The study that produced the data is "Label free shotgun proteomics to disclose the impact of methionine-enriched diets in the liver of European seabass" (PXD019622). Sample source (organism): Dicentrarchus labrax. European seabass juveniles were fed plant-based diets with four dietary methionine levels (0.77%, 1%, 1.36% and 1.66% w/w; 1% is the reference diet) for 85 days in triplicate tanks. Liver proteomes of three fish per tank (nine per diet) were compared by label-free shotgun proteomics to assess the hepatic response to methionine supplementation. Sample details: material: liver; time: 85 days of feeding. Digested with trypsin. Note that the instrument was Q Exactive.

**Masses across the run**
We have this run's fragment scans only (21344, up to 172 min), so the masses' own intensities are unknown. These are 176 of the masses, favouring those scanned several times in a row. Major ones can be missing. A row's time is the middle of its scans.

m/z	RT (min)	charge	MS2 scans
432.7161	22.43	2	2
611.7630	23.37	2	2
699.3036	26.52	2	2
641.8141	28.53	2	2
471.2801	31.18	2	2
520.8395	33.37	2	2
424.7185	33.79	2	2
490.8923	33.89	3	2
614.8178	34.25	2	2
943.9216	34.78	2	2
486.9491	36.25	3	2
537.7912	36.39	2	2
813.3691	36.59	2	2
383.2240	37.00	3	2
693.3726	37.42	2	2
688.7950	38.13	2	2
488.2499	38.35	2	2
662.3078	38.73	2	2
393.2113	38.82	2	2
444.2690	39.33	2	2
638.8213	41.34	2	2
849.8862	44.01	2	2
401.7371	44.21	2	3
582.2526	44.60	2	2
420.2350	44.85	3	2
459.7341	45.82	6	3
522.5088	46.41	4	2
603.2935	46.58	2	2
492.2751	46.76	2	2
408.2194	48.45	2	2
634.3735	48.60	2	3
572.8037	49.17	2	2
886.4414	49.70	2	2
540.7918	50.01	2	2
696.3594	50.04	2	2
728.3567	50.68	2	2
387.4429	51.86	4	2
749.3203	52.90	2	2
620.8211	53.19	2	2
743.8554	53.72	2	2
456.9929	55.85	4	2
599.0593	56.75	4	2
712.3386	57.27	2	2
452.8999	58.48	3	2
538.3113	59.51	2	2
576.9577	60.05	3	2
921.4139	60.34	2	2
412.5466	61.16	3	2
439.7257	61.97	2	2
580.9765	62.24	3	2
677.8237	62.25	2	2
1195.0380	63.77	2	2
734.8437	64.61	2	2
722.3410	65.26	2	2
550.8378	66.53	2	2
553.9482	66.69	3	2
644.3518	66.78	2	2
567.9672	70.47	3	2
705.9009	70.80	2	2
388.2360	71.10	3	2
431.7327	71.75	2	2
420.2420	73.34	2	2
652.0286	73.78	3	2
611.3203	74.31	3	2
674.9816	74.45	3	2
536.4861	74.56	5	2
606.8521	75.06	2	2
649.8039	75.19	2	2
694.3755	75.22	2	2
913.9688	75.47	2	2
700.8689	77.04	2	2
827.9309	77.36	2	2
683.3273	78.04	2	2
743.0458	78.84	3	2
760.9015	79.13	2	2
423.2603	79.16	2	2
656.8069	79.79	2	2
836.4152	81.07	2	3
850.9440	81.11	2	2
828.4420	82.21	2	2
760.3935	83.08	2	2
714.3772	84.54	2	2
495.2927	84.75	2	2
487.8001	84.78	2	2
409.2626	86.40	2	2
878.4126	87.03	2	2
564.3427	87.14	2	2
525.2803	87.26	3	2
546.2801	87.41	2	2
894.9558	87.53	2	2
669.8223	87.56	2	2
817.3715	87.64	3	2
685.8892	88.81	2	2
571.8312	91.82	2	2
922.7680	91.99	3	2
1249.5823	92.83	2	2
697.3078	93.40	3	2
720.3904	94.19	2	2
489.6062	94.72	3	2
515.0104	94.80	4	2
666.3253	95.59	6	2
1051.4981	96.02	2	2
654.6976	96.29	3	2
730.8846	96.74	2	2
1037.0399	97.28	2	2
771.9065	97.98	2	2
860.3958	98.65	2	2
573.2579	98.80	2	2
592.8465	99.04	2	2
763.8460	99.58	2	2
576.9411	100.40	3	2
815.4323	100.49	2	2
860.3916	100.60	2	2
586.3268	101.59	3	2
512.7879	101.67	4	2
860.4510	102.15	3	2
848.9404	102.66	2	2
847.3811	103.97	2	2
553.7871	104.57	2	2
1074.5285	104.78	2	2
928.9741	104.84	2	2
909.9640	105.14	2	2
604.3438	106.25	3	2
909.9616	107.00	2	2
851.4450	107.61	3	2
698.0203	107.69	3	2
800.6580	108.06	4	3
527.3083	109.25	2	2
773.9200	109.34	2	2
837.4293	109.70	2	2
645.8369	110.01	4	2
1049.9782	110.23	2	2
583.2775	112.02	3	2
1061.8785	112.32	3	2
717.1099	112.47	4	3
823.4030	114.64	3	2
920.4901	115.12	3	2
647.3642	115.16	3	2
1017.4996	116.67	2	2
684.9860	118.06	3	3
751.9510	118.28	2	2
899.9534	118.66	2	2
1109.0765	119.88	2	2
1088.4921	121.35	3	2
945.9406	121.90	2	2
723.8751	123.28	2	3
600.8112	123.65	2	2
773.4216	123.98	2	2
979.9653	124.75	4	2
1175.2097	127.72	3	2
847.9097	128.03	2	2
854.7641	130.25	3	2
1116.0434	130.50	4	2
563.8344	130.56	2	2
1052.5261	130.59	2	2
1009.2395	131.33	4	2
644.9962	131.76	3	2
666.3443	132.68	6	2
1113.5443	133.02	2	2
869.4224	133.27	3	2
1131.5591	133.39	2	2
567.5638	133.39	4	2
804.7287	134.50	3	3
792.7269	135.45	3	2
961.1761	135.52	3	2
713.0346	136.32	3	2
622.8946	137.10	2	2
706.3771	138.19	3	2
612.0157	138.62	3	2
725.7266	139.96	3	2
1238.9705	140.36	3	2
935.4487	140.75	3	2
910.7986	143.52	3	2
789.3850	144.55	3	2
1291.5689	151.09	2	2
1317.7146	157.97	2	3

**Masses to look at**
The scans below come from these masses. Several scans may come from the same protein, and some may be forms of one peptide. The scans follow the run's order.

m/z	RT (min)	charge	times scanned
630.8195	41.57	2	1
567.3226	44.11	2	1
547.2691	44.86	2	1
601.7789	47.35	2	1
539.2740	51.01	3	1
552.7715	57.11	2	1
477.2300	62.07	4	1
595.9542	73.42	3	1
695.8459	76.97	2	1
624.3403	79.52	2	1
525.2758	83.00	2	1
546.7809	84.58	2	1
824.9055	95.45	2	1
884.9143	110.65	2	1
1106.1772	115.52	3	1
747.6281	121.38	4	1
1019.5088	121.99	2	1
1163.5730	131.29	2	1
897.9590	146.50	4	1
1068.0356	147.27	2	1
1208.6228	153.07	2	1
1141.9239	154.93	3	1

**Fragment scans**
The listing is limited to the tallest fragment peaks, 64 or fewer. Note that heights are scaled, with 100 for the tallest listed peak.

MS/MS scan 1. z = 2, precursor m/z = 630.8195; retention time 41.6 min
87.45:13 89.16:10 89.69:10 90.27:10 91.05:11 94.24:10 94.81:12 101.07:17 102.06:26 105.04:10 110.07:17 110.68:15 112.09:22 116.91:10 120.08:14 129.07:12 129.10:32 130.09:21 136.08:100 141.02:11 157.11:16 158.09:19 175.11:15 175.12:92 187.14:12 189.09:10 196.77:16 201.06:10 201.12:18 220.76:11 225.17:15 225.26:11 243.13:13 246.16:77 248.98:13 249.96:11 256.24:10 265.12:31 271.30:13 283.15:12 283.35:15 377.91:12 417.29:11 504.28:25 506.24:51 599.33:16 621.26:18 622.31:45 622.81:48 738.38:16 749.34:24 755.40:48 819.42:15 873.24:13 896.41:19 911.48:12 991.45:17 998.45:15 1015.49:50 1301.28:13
Matched peaks:
175.12,y1
246.16,y2
506.24,y4
621.26,y5
991.45,y8
755.40,b6
1015.49,b8
157.11,y1-H2O
158.09,y1-NH3
738.38,b6-NH3
622.31,precursor-NH3²⁺
101.07,imm. Q
102.06,imm. E
112.09,imm. R-NH3
622.81,precursor-NH3²⁺ M+1
Likeliest peptide: RLQIEDMEAR
Certainty: confident, 99%
From: NADH dehydrogenase [ubiquinone] 1 alpha subcomplex subunit 13 (ndufa13, A0A8P4K6F6)

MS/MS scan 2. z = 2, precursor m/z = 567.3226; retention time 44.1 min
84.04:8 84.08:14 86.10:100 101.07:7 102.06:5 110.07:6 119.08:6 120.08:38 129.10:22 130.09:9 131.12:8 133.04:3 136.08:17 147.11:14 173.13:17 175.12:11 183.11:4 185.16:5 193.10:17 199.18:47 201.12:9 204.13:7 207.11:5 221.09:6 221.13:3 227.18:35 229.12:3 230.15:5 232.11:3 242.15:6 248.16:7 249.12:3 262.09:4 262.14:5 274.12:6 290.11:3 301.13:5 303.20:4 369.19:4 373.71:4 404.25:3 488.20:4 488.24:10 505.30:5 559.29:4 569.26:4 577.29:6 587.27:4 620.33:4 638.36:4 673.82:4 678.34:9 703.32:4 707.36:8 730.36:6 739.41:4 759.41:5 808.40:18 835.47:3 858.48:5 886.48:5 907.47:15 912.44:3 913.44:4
Matched peaks:
147.11,y1
204.13,y2
303.20,y3
404.25,y4
505.30,y5
620.33,y6
707.36,y7
808.40,y8
907.47,y9
227.18,b2
129.10,y1-H2O
130.09,y1-NH3
199.18,a2
173.13,int VT-CO
183.11,int VT-H2O
201.12,int VT
84.08,imm. K-NH3
86.10,imm. L/I
Likeliest peptide: LLVTSDTTVGK
Certainty: confident, 99%
From: poly(ADP-ribose) glycohydrolase (pargl, A0A8C4GI85)

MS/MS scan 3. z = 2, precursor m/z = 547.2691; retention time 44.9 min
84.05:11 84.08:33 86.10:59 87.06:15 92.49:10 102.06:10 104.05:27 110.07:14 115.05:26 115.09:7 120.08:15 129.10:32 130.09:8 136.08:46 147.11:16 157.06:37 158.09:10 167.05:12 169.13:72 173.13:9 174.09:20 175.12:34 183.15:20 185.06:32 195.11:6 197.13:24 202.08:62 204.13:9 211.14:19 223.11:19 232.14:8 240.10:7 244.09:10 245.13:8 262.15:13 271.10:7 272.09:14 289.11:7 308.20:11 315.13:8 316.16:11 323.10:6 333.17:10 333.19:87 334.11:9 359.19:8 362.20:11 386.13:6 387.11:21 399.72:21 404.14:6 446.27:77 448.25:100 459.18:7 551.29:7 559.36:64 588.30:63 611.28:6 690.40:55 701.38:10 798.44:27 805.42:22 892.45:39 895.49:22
Matched peaks:
175.12,y1
333.19,y3
446.27,y4
559.36,y5
690.40,y6
805.42,y7
892.45,y8
202.08,b2
289.11,b3
404.14,b4
158.09,y1-NH3
316.16,y3-NH3
185.06,b2-NH3
271.10,b3-H2O
272.09,b3-NH3
386.13,b4-H2O
387.11,b4-NH3
174.09,a2
245.13,int ML
334.11,int SDM
86.10,imm. L/I
87.06,imm. N
104.05,imm. M
Likeliest peptide: SNSDMLIGTR
Certainty: confident, 99%
From: Sushi domain-containing protein (A0A8C4NNZ1)

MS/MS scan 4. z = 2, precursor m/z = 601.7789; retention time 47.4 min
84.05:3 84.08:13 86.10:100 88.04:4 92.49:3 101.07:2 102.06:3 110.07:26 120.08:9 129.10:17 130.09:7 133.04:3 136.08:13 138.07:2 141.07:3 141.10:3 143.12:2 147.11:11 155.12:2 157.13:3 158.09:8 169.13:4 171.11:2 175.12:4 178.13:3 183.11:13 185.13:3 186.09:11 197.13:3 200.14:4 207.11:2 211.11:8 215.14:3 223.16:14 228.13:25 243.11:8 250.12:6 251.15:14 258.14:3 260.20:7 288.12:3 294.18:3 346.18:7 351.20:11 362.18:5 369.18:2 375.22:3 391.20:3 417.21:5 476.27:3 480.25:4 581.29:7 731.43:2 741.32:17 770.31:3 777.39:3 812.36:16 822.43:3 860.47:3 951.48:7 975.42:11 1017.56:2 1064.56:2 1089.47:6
Matched peaks:
147.11,y1
294.18,y2
351.20,y3
480.25,y4
581.29,y5
741.32,y6
812.36,y7
975.42,y8
1089.47,y9
228.13,b2
391.20,b3
129.10,y1-H2O
130.09,y1-NH3
211.11,b2-NH3
200.14,a2
288.12,int TEG
84.05,imm. E-H2O
84.08,imm. K-NH3
86.10,imm. L/I
102.06,imm. E
120.08,imm. F
133.04,imm. C(cam)
136.08,imm. Y
Likeliest peptide: INYAC[Carbamidomethyl]TEGFK
Certainty: confident, 99%
From: Sushi domain-containing protein (A0A8C4NNZ1)

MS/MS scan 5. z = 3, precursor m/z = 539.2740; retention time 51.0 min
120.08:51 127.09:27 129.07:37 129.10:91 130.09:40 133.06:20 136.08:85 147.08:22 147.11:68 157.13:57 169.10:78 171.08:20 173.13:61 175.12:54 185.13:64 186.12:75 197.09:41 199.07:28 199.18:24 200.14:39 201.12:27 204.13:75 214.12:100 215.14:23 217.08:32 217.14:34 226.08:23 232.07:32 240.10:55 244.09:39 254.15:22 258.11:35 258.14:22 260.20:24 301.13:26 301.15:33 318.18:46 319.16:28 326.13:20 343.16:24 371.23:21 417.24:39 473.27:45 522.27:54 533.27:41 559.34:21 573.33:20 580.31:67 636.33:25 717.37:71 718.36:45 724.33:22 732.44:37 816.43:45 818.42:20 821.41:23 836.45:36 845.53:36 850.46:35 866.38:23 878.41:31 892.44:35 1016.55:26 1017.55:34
Matched peaks:
147.11,y1
204.13,y2
318.18,y3
417.24,y4
580.31,y5
717.37,y6
816.43,y7
1016.55,y9
214.12,b2
343.16,b3
129.10,y1-H2O
130.09,y1-NH3
301.15,y3-NH3
197.09,b2-NH3
326.13,b3-NH3
186.12,a2
533.27,precursor-H2O³⁺
136.08,imm. Y
Likeliest peptide: VNEQESLVHYVNGK
Certainty: confident, 99%
From: Amine oxidase (mao, A0A8P4KMH3)

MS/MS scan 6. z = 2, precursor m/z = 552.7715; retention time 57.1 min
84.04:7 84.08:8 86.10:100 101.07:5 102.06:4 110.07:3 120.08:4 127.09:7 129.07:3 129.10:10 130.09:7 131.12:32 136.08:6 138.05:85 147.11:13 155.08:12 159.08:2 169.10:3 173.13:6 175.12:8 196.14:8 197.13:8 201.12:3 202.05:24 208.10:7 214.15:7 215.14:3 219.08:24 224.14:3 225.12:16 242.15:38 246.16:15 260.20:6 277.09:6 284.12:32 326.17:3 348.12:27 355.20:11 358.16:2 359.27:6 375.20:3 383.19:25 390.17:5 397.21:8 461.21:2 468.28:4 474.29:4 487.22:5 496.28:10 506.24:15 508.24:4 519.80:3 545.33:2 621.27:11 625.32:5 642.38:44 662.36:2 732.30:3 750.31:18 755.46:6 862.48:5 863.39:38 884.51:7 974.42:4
Against scan 1, the neutral mass is about 156.10 Da lighter. Recurring here: that scan's y1, y2, y4 and y5.
Matched peaks:
175.12,y1
246.16,y2
375.20,y3
506.24,y4
621.27,y5
750.31,y6
863.39,y7
242.15,b2
732.30,y6-H2O
974.42,y8-NH3
487.22,y8-H2O²⁺
224.14,b2-H2O
225.12,b2-NH3
214.15,a2
358.16,int IED
84.04,imm. E-H2O
86.10,imm. L/I
101.07,imm. Q
102.06,imm. E
Likeliest peptide: LQIEDMEAR
Certainty: confident, 99%
From: NADH dehydrogenase [ubiquinone] 1 alpha subcomplex subunit 13 (ndufa13, A0A8P4K6F6)
Apparently also in the isolation window: AM[Oxidation]ELPADVIK/2 at m/z 551.79, with y1 147.11, b2 219.08, y2 260.20, b3 348.12, y3 359.27, b4 461.21, y4 474.29, y5 545.33, y6 642.38, y7 755.46, y8 884.51

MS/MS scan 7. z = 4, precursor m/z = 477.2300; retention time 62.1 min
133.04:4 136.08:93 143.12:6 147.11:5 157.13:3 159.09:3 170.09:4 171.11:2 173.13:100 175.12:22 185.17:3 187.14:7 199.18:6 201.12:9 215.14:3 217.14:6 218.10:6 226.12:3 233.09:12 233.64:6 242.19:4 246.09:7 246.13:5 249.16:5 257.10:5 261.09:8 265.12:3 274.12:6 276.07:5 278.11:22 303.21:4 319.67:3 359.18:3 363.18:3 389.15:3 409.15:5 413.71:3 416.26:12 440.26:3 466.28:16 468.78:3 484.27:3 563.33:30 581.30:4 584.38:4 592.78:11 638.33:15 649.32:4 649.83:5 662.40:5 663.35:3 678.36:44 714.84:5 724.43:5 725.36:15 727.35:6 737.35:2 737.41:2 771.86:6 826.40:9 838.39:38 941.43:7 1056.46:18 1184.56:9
Matched peaks:
175.12,y1
303.21,y2
466.28,y3
233.64,y3²⁺
581.30,y4
638.33,y5
319.67,y5²⁺
725.36,y6
363.18,y6²⁺
826.40,y7
413.71,y7²⁺
941.43,y8
1056.46,y9
1184.56,y10
592.78,y10²⁺
649.32,y11²⁺
714.84,y12²⁺
771.86,y13²⁺
201.12,b2
173.13,a2
218.10,int NM-CO
242.19,int IK
246.09,int NM
278.11,int YN
359.18,int NMI
409.15,int YNM
136.08,imm. Y
649.83,y11²⁺ M+1
Likeliest peptide: SLYNMIKDDTSGDYKR
Certainty: confident, 99%
From: Annexin (anxa6, A0A8C4HR28)

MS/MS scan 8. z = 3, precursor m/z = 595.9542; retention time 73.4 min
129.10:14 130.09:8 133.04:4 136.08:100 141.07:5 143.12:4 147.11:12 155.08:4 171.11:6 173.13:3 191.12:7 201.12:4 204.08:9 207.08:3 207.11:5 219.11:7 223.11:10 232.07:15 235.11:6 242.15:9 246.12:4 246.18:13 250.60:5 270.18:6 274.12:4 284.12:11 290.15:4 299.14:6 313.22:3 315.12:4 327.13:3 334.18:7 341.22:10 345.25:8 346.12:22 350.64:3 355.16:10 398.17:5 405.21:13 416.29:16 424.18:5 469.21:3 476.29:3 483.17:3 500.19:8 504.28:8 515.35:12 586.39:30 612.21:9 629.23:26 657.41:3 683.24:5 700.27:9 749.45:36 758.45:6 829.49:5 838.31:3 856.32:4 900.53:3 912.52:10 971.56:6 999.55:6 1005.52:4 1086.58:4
Matched peaks:
147.11,y1
246.18,y2
345.25,y3
173.13,y3²⁺
416.29,y4
515.35,y5
586.39,y6
749.45,y7
912.52,y8
999.55,y9
1086.58,y10
232.07,b2
346.12,b3
500.19,b5
629.23,b6
700.27,b7
129.10,y1-H2O
130.09,y1-NH3
483.17,b5-NH3
612.21,b6-NH3
683.24,b7-NH3
856.32,b9-H2O
133.04,a1
204.08,a2
143.12,int AV-CO
155.08,int PG
171.11,int AV
207.11,int YA-CO
235.11,int YA
242.15,int AVA
270.18,int VAV
284.12,int PGE
299.14,int YY-CO
327.13,int YY
334.18,int YAV
341.22,int AVAV
355.16,int PGEA
398.17,int YYA
405.21,int YAVA
136.08,imm. Y
Likeliest peptide: C[Carbamidomethyl]ANPGEASSYYAVAVVK
Certainty: confident, 99%
From: Serotransferrin (C3TVB1)

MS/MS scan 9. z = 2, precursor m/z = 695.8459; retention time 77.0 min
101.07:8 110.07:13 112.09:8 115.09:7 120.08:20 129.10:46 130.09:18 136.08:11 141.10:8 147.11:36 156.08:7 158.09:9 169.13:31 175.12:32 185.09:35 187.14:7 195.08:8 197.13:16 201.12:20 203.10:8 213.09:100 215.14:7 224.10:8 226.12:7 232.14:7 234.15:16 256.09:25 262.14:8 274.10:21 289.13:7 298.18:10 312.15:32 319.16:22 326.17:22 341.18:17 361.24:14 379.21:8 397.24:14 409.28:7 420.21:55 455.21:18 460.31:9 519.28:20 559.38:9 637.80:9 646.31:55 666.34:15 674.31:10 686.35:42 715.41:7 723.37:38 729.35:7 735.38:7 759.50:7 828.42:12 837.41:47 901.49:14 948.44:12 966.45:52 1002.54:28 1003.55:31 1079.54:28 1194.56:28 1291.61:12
Matched peaks:
147.11,y1
262.14,y2
319.16,y3
420.21,y4
519.28,y5
666.34,y6
723.37,y7
837.41,y8
966.45,y9
1079.54,y10
1194.56,y11
1291.61,y12
646.31,y12²⁺
197.13,b2
312.15,b3
129.10,y1-H2O
130.09,y1-NH3
948.44,y9-H2O
637.80,y12-NH3²⁺
169.13,a2
185.09,int PD-CO
201.12,int VT
213.09,int PD
256.09,int TGD-H2O
274.10,int TGD
326.17,int PDI
455.21,int PDIE
120.08,imm. F
Likeliest peptide: VPDIENGFVTGDK
Certainty: confident, 99%
From: Sushi domain-containing protein (A0A8C4NNZ1)

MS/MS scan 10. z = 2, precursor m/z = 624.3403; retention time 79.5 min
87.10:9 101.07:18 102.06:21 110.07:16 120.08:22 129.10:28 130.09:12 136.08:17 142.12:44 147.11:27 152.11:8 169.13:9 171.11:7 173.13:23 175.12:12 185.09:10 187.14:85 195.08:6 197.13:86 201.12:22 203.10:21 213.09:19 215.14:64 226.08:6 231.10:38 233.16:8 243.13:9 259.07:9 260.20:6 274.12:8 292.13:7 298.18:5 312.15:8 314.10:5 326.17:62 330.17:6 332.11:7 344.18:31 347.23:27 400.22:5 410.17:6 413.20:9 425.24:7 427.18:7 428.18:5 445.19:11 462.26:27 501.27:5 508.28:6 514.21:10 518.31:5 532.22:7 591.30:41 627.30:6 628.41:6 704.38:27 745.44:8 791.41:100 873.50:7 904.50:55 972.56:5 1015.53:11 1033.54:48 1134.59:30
Matched peaks:
147.11,y1
260.20,y2
347.23,y3
462.26,y4
591.30,y5
704.38,y6
791.41,y7
904.50,y8
1033.54,y9
1134.59,y10
215.14,b2
344.18,b3
129.10,y1-H2O
130.09,y1-NH3
1015.53,y9-H2O
197.13,b2-H2O
326.17,b3-H2O
187.14,a2
173.13,int LS-CO
201.12,int LS
203.10,int TE-CO
213.09,int TE-H2O
231.10,int TE
243.13,int EL
312.15,int ELS-H2O
314.10,int EDS-H2O
330.17,int ELS
332.11,int EDS
445.19,int SIED
102.06,imm. E
Likeliest peptide: ITELSIEDSIK
Certainty: confident, 99%
From: Annexin (anxa6, A0A8C4HR28)

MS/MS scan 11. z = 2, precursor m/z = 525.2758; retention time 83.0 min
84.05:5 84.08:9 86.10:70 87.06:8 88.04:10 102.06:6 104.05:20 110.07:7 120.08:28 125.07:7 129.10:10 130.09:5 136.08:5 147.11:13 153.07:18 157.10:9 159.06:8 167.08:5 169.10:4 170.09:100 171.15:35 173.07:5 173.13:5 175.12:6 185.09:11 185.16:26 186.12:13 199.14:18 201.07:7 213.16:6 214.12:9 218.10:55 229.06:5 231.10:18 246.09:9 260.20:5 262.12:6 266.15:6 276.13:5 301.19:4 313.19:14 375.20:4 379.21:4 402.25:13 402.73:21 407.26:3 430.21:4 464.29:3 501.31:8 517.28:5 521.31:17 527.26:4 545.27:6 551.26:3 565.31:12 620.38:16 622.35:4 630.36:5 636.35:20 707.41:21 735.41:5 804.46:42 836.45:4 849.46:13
Matched peaks:
147.11,y1
260.20,y2
407.26,y3
464.29,y4
521.31,y5
620.38,y6
707.41,y7
804.46,y8
402.73,y8²⁺
246.09,b2
129.10,y1-H2O
130.09,y1-NH3
229.06,b2-NH3
87.06,a1
218.10,a2
157.10,int VG
167.08,int PS-H2O
185.09,int PS
214.12,int VGG
262.12,int GGF
375.20,int GGFL
545.27,int PSVGGF
84.08,imm. K-NH3
86.10,imm. L/I
104.05,imm. M
120.08,imm. F
Likeliest peptide: NMPSVGGFLK
Certainty: confident, 99%
From: Amine oxidase (mao, A0A8P4KMH3)
Apparently also in the isolation window: VVNVASVFGR/2 at m/z 524.30, with y1 175.12, b2 199.14, b3 313.19, y3 379.21, y5 565.31, y6 636.35, y7 735.41, y8 849.46

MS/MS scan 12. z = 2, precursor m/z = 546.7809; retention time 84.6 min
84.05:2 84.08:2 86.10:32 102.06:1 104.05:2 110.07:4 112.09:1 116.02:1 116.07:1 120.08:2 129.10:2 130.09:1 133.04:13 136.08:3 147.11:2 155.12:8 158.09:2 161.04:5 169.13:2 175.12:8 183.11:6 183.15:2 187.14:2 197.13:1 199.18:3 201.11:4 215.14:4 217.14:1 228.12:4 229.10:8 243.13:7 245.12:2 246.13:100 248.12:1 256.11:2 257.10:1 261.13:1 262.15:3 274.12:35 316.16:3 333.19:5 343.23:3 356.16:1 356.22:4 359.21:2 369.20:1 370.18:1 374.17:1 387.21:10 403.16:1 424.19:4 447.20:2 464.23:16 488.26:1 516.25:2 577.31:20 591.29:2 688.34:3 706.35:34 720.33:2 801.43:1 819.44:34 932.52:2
Matched peaks:
175.12,y1
262.15,y2
333.19,y3
464.23,y4
577.31,y5
706.35,y6
819.44,y7
932.52,y8
274.12,b2
387.21,b3
516.25,b4
158.09,y1-NH3
245.12,y2-NH3
316.16,y3-NH3
447.20,y4-NH3
688.34,y6-H2O
801.43,y7-H2O
256.11,b2-H2O
369.20,b3-H2O
133.04,a1
246.13,a2
359.21,a3
215.14,int IE-CO
243.13,int IE
356.16,int EIM-H2O
356.22,int LIE
374.17,int EIM
84.05,imm. E-H2O
86.10,imm. L/I
102.06,imm. E
104.05,imm. M
112.09,imm. R-NH3
Likeliest peptide: C[Carbamidomethyl]LIEIMASR
Certainty: confident, 99%
From: Annexin (anxa6, A0A8C4HR28)

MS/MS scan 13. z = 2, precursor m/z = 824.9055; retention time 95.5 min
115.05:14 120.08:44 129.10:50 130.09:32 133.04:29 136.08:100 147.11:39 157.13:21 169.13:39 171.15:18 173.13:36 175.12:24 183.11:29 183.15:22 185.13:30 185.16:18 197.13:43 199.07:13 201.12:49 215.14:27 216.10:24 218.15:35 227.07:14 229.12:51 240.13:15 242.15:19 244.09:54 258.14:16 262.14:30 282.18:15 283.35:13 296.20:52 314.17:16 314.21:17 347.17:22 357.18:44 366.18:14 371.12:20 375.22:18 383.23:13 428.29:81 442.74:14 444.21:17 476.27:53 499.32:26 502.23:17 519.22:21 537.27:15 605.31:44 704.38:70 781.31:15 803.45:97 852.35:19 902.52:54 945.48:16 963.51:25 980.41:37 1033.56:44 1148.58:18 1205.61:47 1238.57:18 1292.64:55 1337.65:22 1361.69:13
Matched peaks:
147.11,y1
262.14,y2
375.22,y3
476.27,y4
605.31,y5
704.38,y6
803.45,y7
902.52,y8
1033.56,y9
1148.58,y10
1205.61,y11
1292.64,y12
229.12,b2
357.18,b3
444.21,b4
129.10,y1-H2O
130.09,y1-NH3
201.12,a2
Likeliest peptide: IDQSGDMVVVETLDK
Certainty: confident, 99%
From: Amine oxidase (mao, A0A8P4KMH3)

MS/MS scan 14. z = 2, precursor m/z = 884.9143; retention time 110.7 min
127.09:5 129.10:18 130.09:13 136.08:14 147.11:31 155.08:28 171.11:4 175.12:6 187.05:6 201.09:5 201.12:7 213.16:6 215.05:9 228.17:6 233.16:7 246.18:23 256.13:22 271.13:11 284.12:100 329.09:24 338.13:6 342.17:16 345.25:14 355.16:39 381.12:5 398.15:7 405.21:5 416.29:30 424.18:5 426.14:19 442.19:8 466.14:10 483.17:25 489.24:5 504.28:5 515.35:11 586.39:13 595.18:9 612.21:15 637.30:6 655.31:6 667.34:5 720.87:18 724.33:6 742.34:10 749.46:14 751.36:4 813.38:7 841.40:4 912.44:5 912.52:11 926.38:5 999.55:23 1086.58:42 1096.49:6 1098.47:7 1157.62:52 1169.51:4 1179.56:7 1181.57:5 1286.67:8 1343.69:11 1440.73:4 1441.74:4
Compared with scan 8, this peptide measures about 17.03 Da lighter. The peaks in common include that scan's y3, y4, y5, y6, y7, y8, y9 and y10. Shifted by that mass: that scan's b2 to 215.05, b3 to 329.09, b5 to 483.17, b6 to 612.21.
Matched peaks:
147.11,y1
246.18,y2
345.25,y3
416.29,y4
515.35,y5
586.39,y6
749.46,y7
912.52,y8
999.55,y9
1086.58,y10
1157.62,y11
1286.67,y12
1343.69,y13
1440.73,y14
720.87,y14²⁺
215.05,b2
329.09,b3
426.14,b4
483.17,b5
612.21,b6
129.10,y1-H2O
130.09,y1-NH3
228.17,y2-H2O
466.14,b5-NH3
595.18,b6-NH3
187.05,a2
398.15,a4
127.09,int PG-CO
155.08,int PG
171.11,int AV
201.09,int EA
284.12,int PGE
338.13,int SSY
355.16,int PGEA
405.21,int YAVA
442.19,int PGEAS
136.08,imm. Y
1441.74,y14 M+1
Likeliest peptide: C[Pyro-carbamidomethyl]ANPGEASSYYAVAVVK
Certainty: likely, 75%
From: Serotransferrin (C3TVB1), if the peptide is right

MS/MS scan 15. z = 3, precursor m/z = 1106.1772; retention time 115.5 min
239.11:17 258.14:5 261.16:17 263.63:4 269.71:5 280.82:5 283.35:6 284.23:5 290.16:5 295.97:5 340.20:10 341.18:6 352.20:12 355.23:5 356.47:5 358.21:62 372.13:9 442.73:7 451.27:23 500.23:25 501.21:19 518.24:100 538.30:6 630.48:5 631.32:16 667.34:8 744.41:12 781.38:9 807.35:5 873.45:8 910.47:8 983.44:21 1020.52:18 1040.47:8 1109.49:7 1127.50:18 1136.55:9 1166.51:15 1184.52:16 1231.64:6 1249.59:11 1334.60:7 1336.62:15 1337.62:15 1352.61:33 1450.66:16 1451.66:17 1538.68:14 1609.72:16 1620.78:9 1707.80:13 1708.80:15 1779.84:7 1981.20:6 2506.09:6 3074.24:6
Matched peaks:
261.16,y2
358.21,y3
518.24,y4
631.32,y5
744.41,y6
873.45,y7
1020.52,y8
1249.59,y10
1336.62,y11
1450.66,y12
1620.78,y14
1707.80,y15
239.11,b2
352.20,b3
451.27,b4
538.30,b5
667.34,b6
781.38,b7
983.44,b9
1040.47,b10
1127.50,b11
1184.52,b12
1352.61,b14
1538.68,b15
1609.72,b16
340.20,y3-H2O
341.18,y3-NH3
500.23,y4-H2O
501.21,y4-NH3
1109.49,b11-H2O
1166.51,b12-H2O
1334.60,b14-H2O
258.14,int SGL
372.13,int C[Carbamidomethyl]PN
1337.62,y11 M+1
1451.66,y12 M+1
1708.80,y15 M+1
Likeliest peptide: HTIVSENSDGSGPAWASGLNSNDFELIC[Carbamidomethyl]PNK
Certainty: confident, 99%
From: Serotransferrin (C3TVB1)

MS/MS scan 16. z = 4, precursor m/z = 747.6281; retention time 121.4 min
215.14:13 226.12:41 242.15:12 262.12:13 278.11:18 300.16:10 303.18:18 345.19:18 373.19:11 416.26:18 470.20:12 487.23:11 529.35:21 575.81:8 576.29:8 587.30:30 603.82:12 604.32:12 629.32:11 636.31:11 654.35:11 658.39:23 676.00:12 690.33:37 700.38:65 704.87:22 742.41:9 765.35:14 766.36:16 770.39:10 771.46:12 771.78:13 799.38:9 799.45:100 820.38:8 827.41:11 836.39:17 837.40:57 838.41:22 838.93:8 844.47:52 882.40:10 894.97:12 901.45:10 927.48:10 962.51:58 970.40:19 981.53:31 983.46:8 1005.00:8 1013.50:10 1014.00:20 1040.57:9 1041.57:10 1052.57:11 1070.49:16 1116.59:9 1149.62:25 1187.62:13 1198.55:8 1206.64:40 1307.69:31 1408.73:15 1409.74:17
Matched peaks:
303.18,y2
416.26,y3
529.35,y4
658.39,y5
844.47,y6
981.53,y7
1149.62,y9
1206.64,y10
603.82,y10²⁺
1307.69,y11
654.35,y11²⁺
1408.73,y12
704.87,y12²⁺
770.39,y13²⁺
827.41,y14²⁺
1013.50,y18²⁺
676.00,y18³⁺
587.30,b5
700.38,b6
799.45,b7
962.51,b8
1116.59,b10
1187.62,b11
1005.00,y18-NH3²⁺
771.46,a7
226.12,int PGA
242.15,int QL
262.12,int FN
373.19,int PGAF
487.23,int PGAFN
604.32,y10²⁺ M+1
1014.00,y18²⁺ M+1
1409.74,y12 M+1
Likeliest peptide: KGC[Carbamidomethyl]QLLVYPGAFNMTTGPAHWELLQR
Certainty: confident, 99%
From: omega-amidase (A0A8P4GG50)
Apparently also in the isolation window: ERETIIQGLQSFAESTC[Carbamidomethyl]IR/3 at m/z 746.71, with b5 629.32, y5 636.31, b6 742.41, y6 765.35, y7 836.39, b8 927.48, y8 983.46, b9 1040.57, y9 1070.49, y10 1198.55

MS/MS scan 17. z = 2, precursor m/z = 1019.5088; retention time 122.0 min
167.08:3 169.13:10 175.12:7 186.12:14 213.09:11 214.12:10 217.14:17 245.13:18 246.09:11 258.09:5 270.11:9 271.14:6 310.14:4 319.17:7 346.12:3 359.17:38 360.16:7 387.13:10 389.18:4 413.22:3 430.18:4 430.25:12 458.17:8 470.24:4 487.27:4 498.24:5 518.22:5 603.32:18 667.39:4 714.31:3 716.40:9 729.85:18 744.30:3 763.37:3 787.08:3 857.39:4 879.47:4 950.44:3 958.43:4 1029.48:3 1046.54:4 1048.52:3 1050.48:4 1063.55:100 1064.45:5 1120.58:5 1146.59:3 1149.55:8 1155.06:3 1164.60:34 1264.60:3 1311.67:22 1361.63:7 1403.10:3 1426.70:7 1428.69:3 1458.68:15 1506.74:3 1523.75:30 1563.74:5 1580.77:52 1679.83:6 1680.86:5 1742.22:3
Matched peaks:
175.12,y1
319.17,y3
603.32,y6
716.40,y7
879.47,y8
1063.55,y10
1164.60,y11
1311.67,y12
1426.70,y13
1523.75,y14
1580.77,y15
1679.83,y16
245.13,b2
359.17,b3
1146.59,y11-H2O
1563.74,y15-NH3
498.24,b5-NH3
857.39,b8-NH3
958.43,b9-NH3
217.14,a2
186.12,int NV-CO
213.09,int PD
214.12,int NV
246.09,int MN
270.11,int GPD
271.14,int NVG
360.16,int PDF
Likeliest peptide: LMNVGPDFTPSYLGNLGSR
Certainty: confident, 99%
From: Eukaryotic translation initiation factor 4 gamma, 1a (A0A8P4KB37)

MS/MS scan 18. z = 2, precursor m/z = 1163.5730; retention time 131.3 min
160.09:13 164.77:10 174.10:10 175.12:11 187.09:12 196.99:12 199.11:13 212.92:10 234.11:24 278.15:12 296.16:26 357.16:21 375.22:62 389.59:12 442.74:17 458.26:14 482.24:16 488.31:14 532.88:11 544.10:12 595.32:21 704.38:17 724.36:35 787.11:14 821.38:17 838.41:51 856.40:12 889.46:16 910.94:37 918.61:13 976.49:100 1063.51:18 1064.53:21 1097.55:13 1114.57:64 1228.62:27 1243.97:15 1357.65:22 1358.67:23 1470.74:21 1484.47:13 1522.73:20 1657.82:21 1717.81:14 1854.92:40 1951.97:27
Matched peaks:
375.22,y3
488.31,y4
704.38,y6
889.46,y8
1114.57,y10
1228.62,y11
1357.65,y12
1470.74,y13
1854.92,y16
1951.97,y17
976.49,y17²⁺
856.40,b7
1097.55,y10-NH3
357.16,b3-H2O
199.11,int PT
278.15,int PPT-H2O
296.16,int PPT
458.26,int DTLK
482.24,int WPPT
595.32,int PPTWL
724.36,int PPTWLE
Likeliest peptide: TSWPPTWLENPQGQDTLKDI
Certainty: confident, 99%
From: Glutathione S-transferase rho (A0A8P4G7K0)

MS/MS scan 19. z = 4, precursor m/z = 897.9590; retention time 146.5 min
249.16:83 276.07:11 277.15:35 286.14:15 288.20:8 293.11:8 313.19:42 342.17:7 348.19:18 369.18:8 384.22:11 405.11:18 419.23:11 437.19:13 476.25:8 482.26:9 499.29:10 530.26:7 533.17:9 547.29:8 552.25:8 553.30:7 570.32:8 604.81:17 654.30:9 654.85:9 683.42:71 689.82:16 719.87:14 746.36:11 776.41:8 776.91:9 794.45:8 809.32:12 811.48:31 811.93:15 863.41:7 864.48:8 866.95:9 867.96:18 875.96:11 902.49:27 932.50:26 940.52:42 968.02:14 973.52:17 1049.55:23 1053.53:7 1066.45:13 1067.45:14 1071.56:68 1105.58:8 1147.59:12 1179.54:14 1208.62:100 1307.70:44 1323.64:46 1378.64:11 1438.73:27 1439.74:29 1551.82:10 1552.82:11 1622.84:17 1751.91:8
Matched peaks:
288.20,y2
683.42,y6
811.48,y7
940.52,y8
1071.56,y9
1208.62,y10
604.81,y10²⁺
1307.70,y11
1438.73,y12
719.87,y12²⁺
1551.82,y13
776.41,y13²⁺
1622.84,y14
811.93,y14²⁺
875.96,y15²⁺
932.50,y16²⁺
968.02,y17²⁺
1049.55,y18²⁺
277.15,b2
437.19,b3
809.32,b6
1066.45,b8
1179.54,b9
654.30,b10²⁺
1378.64,b11
689.82,b11²⁺
746.36,b12²⁺
863.41,b14²⁺
794.45,y7-NH3
866.95,y15-H2O²⁺
249.16,a2
276.07,int C[Carbamidomethyl]D
313.19,int LQA
348.19,int ALY
384.22,int ALQA
405.11,int C[Carbamidomethyl]DE
419.23,int ALYA
476.25,int QALY
499.29,int QKEL
533.17,int C[Carbamidomethyl]DEQ
776.91,y13²⁺ M+1
1067.45,b8 M+1
1439.74,y12 M+1
1552.82,y13 M+1
Likeliest peptide: YLC[Carbamidomethyl]DEQKELQALYALQALMVHMEQPANLLR
Certainty: confident, 99%
From: Eukaryotic translation initiation factor 4 gamma, 1a (A0A8P4KB37)

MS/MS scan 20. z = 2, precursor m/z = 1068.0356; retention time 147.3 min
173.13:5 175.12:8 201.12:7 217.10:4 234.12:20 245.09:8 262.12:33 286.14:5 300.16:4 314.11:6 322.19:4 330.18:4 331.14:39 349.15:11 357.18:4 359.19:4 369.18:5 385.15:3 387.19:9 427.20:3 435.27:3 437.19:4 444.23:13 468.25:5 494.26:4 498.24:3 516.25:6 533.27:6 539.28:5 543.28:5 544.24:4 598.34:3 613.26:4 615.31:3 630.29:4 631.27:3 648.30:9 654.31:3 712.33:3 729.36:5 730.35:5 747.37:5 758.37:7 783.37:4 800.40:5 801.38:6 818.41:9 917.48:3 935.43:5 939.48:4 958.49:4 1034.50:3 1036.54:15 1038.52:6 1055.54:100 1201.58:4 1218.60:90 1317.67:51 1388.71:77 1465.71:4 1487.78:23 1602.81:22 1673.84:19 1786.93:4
Matched peaks:
175.12,y1
322.19,y2
435.27,y3
598.34,y4
758.37,y5
958.49,y7
1055.54,y8
1218.60,y9
1317.67,y10
1388.71,y11
1487.78,y12
1602.81,y13
1673.84,y14
1786.93,y15
262.12,b2
349.15,b3
533.27,b5
648.30,b6
747.37,b7
818.41,b8
917.48,b9
1038.52,y8-NH3
1201.58,y9-NH3
245.09,b2-NH3
331.14,b3-H2O
444.23,b4-H2O
516.25,b5-NH3
630.29,b6-H2O
631.27,b6-NH3
729.36,b7-H2O
730.35,b7-NH3
800.40,b8-H2O
801.38,b8-NH3
234.12,a2
173.13,int SL-CO
201.12,int SL
286.14,int ADV
300.16,int LAD
357.18,int ADVA
387.19,int SLAD
437.19,int IC[Carbamidomethyl]Y
Likeliest peptide: NFSLADVAVYPSIC[Carbamidomethyl]YLFR
Certainty: confident, 99%
From: Glutathione S-transferase rho (A0A8P4G7K0)
Apparently also in the isolation window: NPVNYFAEVEQLAFDPSNMPPGIEPSPDK/3 at m/z 1068.17, with y3 359.19, y5 543.28, b8 935.43, y9 939.48, b9 1034.50, y10 1036.54, y14 1465.71

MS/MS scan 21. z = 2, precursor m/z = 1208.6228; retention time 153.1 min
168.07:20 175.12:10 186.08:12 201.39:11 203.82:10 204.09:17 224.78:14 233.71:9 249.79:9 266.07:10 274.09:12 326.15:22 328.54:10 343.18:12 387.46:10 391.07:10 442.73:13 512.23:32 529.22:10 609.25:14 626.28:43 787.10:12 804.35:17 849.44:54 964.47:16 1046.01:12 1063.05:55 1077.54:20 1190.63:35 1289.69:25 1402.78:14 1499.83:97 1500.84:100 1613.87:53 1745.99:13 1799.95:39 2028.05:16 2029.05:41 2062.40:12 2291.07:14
Matched peaks:
175.12,y1
849.44,y6
964.47,y7
1077.54,y8
1190.63,y9
1289.69,y10
1402.78,y11
1499.83,y12
1613.87,y13
1799.95,y14
2028.05,y16
1063.05,y17²⁺
326.15,int PPM
512.23,int PPMW
529.22,int PMWN
626.28,int PPMWN
1500.84,y12 M+1
Likeliest peptide: GSFPPMWNPIVLLDFNNLWR
Certainty: confident, 99%
From: Amine oxidase (mao, A0A8P4KMH3)

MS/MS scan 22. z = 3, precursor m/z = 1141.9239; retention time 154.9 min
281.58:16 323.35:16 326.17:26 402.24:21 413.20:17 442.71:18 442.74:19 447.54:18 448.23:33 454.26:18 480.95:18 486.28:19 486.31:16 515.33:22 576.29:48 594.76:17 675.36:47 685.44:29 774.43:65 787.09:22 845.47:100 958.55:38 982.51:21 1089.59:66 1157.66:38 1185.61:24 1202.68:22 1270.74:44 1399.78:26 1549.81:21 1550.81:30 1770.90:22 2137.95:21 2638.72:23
Matched peaks:
448.23,y3
576.29,y4
675.36,y5
774.43,y6
845.47,y7
958.55,y8
1089.59,y9
1202.68,y10
326.17,b3-H2O
Likeliest peptide: ITELSIEDSIKNELSGDFETLMLAVVQC[Carbamidomethyl]IR
Certainty: probable, 90%
From: Annexin (anxa6, A0A8C4HR28)

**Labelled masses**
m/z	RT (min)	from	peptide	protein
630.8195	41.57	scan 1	RLQIEDMEAR	ndufa13
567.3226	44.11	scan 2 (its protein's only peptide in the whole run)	LLVTSDTTVGK	pargl (rests on one peptide)
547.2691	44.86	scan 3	SNSDMLIGTR	Sushi domain-containing protein (A0A8C4NNZ1)
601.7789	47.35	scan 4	INYAC[Carbamidomethyl]TEGFK	Sushi domain-containing protein (A0A8C4NNZ1)
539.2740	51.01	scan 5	VNEQESLVHYVNGK	mao
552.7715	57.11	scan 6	LQIEDMEAR	ndufa13
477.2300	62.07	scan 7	SLYNMIKDDTSGDYKR	anxa6
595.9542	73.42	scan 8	C[Carbamidomethyl]ANPGEASSYYAVAVVK	Serotransferrin (C3TVB1)
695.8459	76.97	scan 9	VPDIENGFVTGDK	Sushi domain-containing protein (A0A8C4NNZ1)
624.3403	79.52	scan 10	ITELSIEDSIK	anxa6
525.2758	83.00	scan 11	NMPSVGGFLK	mao
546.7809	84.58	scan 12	C[Carbamidomethyl]LIEIMASR	anxa6
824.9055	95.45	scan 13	IDQSGDMVVVETLDK	mao
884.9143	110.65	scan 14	C[Pyro-carbamidomethyl]ANPGEASSYYAVAVVK (uncertain)	Serotransferrin (C3TVB1), if the peptide is right
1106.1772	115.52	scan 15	HTIVSENSDGSGPAWASGLNSNDFELIC[Carbamidomethyl]PNK	Serotransferrin (C3TVB1)
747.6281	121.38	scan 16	KGC[Carbamidomethyl]QLLVYPGAFNMTTGPAHWELLQR	omega-amidase (A0A8P4GG50)
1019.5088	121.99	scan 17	LMNVGPDFTPSYLGNLGSR	Eukaryotic translation initiation factor 4 gamma, 1a (A0A8P4KB37)
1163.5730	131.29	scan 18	TSWPPTWLENPQGQDTLKDI	Glutathione S-transferase rho (A0A8P4G7K0)
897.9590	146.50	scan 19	YLC[Carbamidomethyl]DEQKELQALYALQALMVHMEQPANLLR	Eukaryotic translation initiation factor 4 gamma, 1a (A0A8P4KB37)
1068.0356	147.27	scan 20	NFSLADVAVYPSIC[Carbamidomethyl]YLFR	Glutathione S-transferase rho (A0A8P4G7K0)
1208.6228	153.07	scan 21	GSFPPMWNPIVLLDFNNLWR	mao
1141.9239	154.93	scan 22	ITELSIEDSIKNELSGDFETLMLAVVQC[Carbamidomethyl]IR	anxa6

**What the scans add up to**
- Scans 1 and 6: 2 peptides of NADH dehydrogenase [ubiquinone] 1 alpha subcomplex subunit 13 (ndufa13, A0A8P4K6F6). These scans cover residues 59-68 of its 144 residues.
- Scans 3, 4 and 9: 3 peptides of Sushi domain-containing protein (A0A8C4NNZ1). These scans cover residues 179-188, 212-224 and 418-427 of its 1129 residues.
- Scans 5, 11, 13 and 21: 4 peptides of Amine oxidase (mao, A0A8P4KMH3). These scans cover residues 85-98, 104-123, 241-255 and 488-497 of its 524 residues.
- Scans 7, 10, 12 and 22: 4 peptides of Annexin (anxa6, A0A8C4HR28). These scans cover residues 114-122, 221-250 and 300-315 of its 691 residues.
- Scans 8 and 15: 2 peptides of Serotransferrin (C3TVB1). These scans cover residues 420-436 and 543-573 of its 691 residues. Scan 14 may belong here too.
- Scans 17 and 19: 2 peptides of Eukaryotic translation initiation factor 4 gamma, 1a (A0A8P4KB37). These scans cover residues 790-808 and 1697-1726 of its 1782 residues.
- Scans 18 and 20: 2 peptides of Glutathione S-transferase rho (A0A8P4G7K0). These scans cover residues 141-158 and 184-203 of its 203 residues.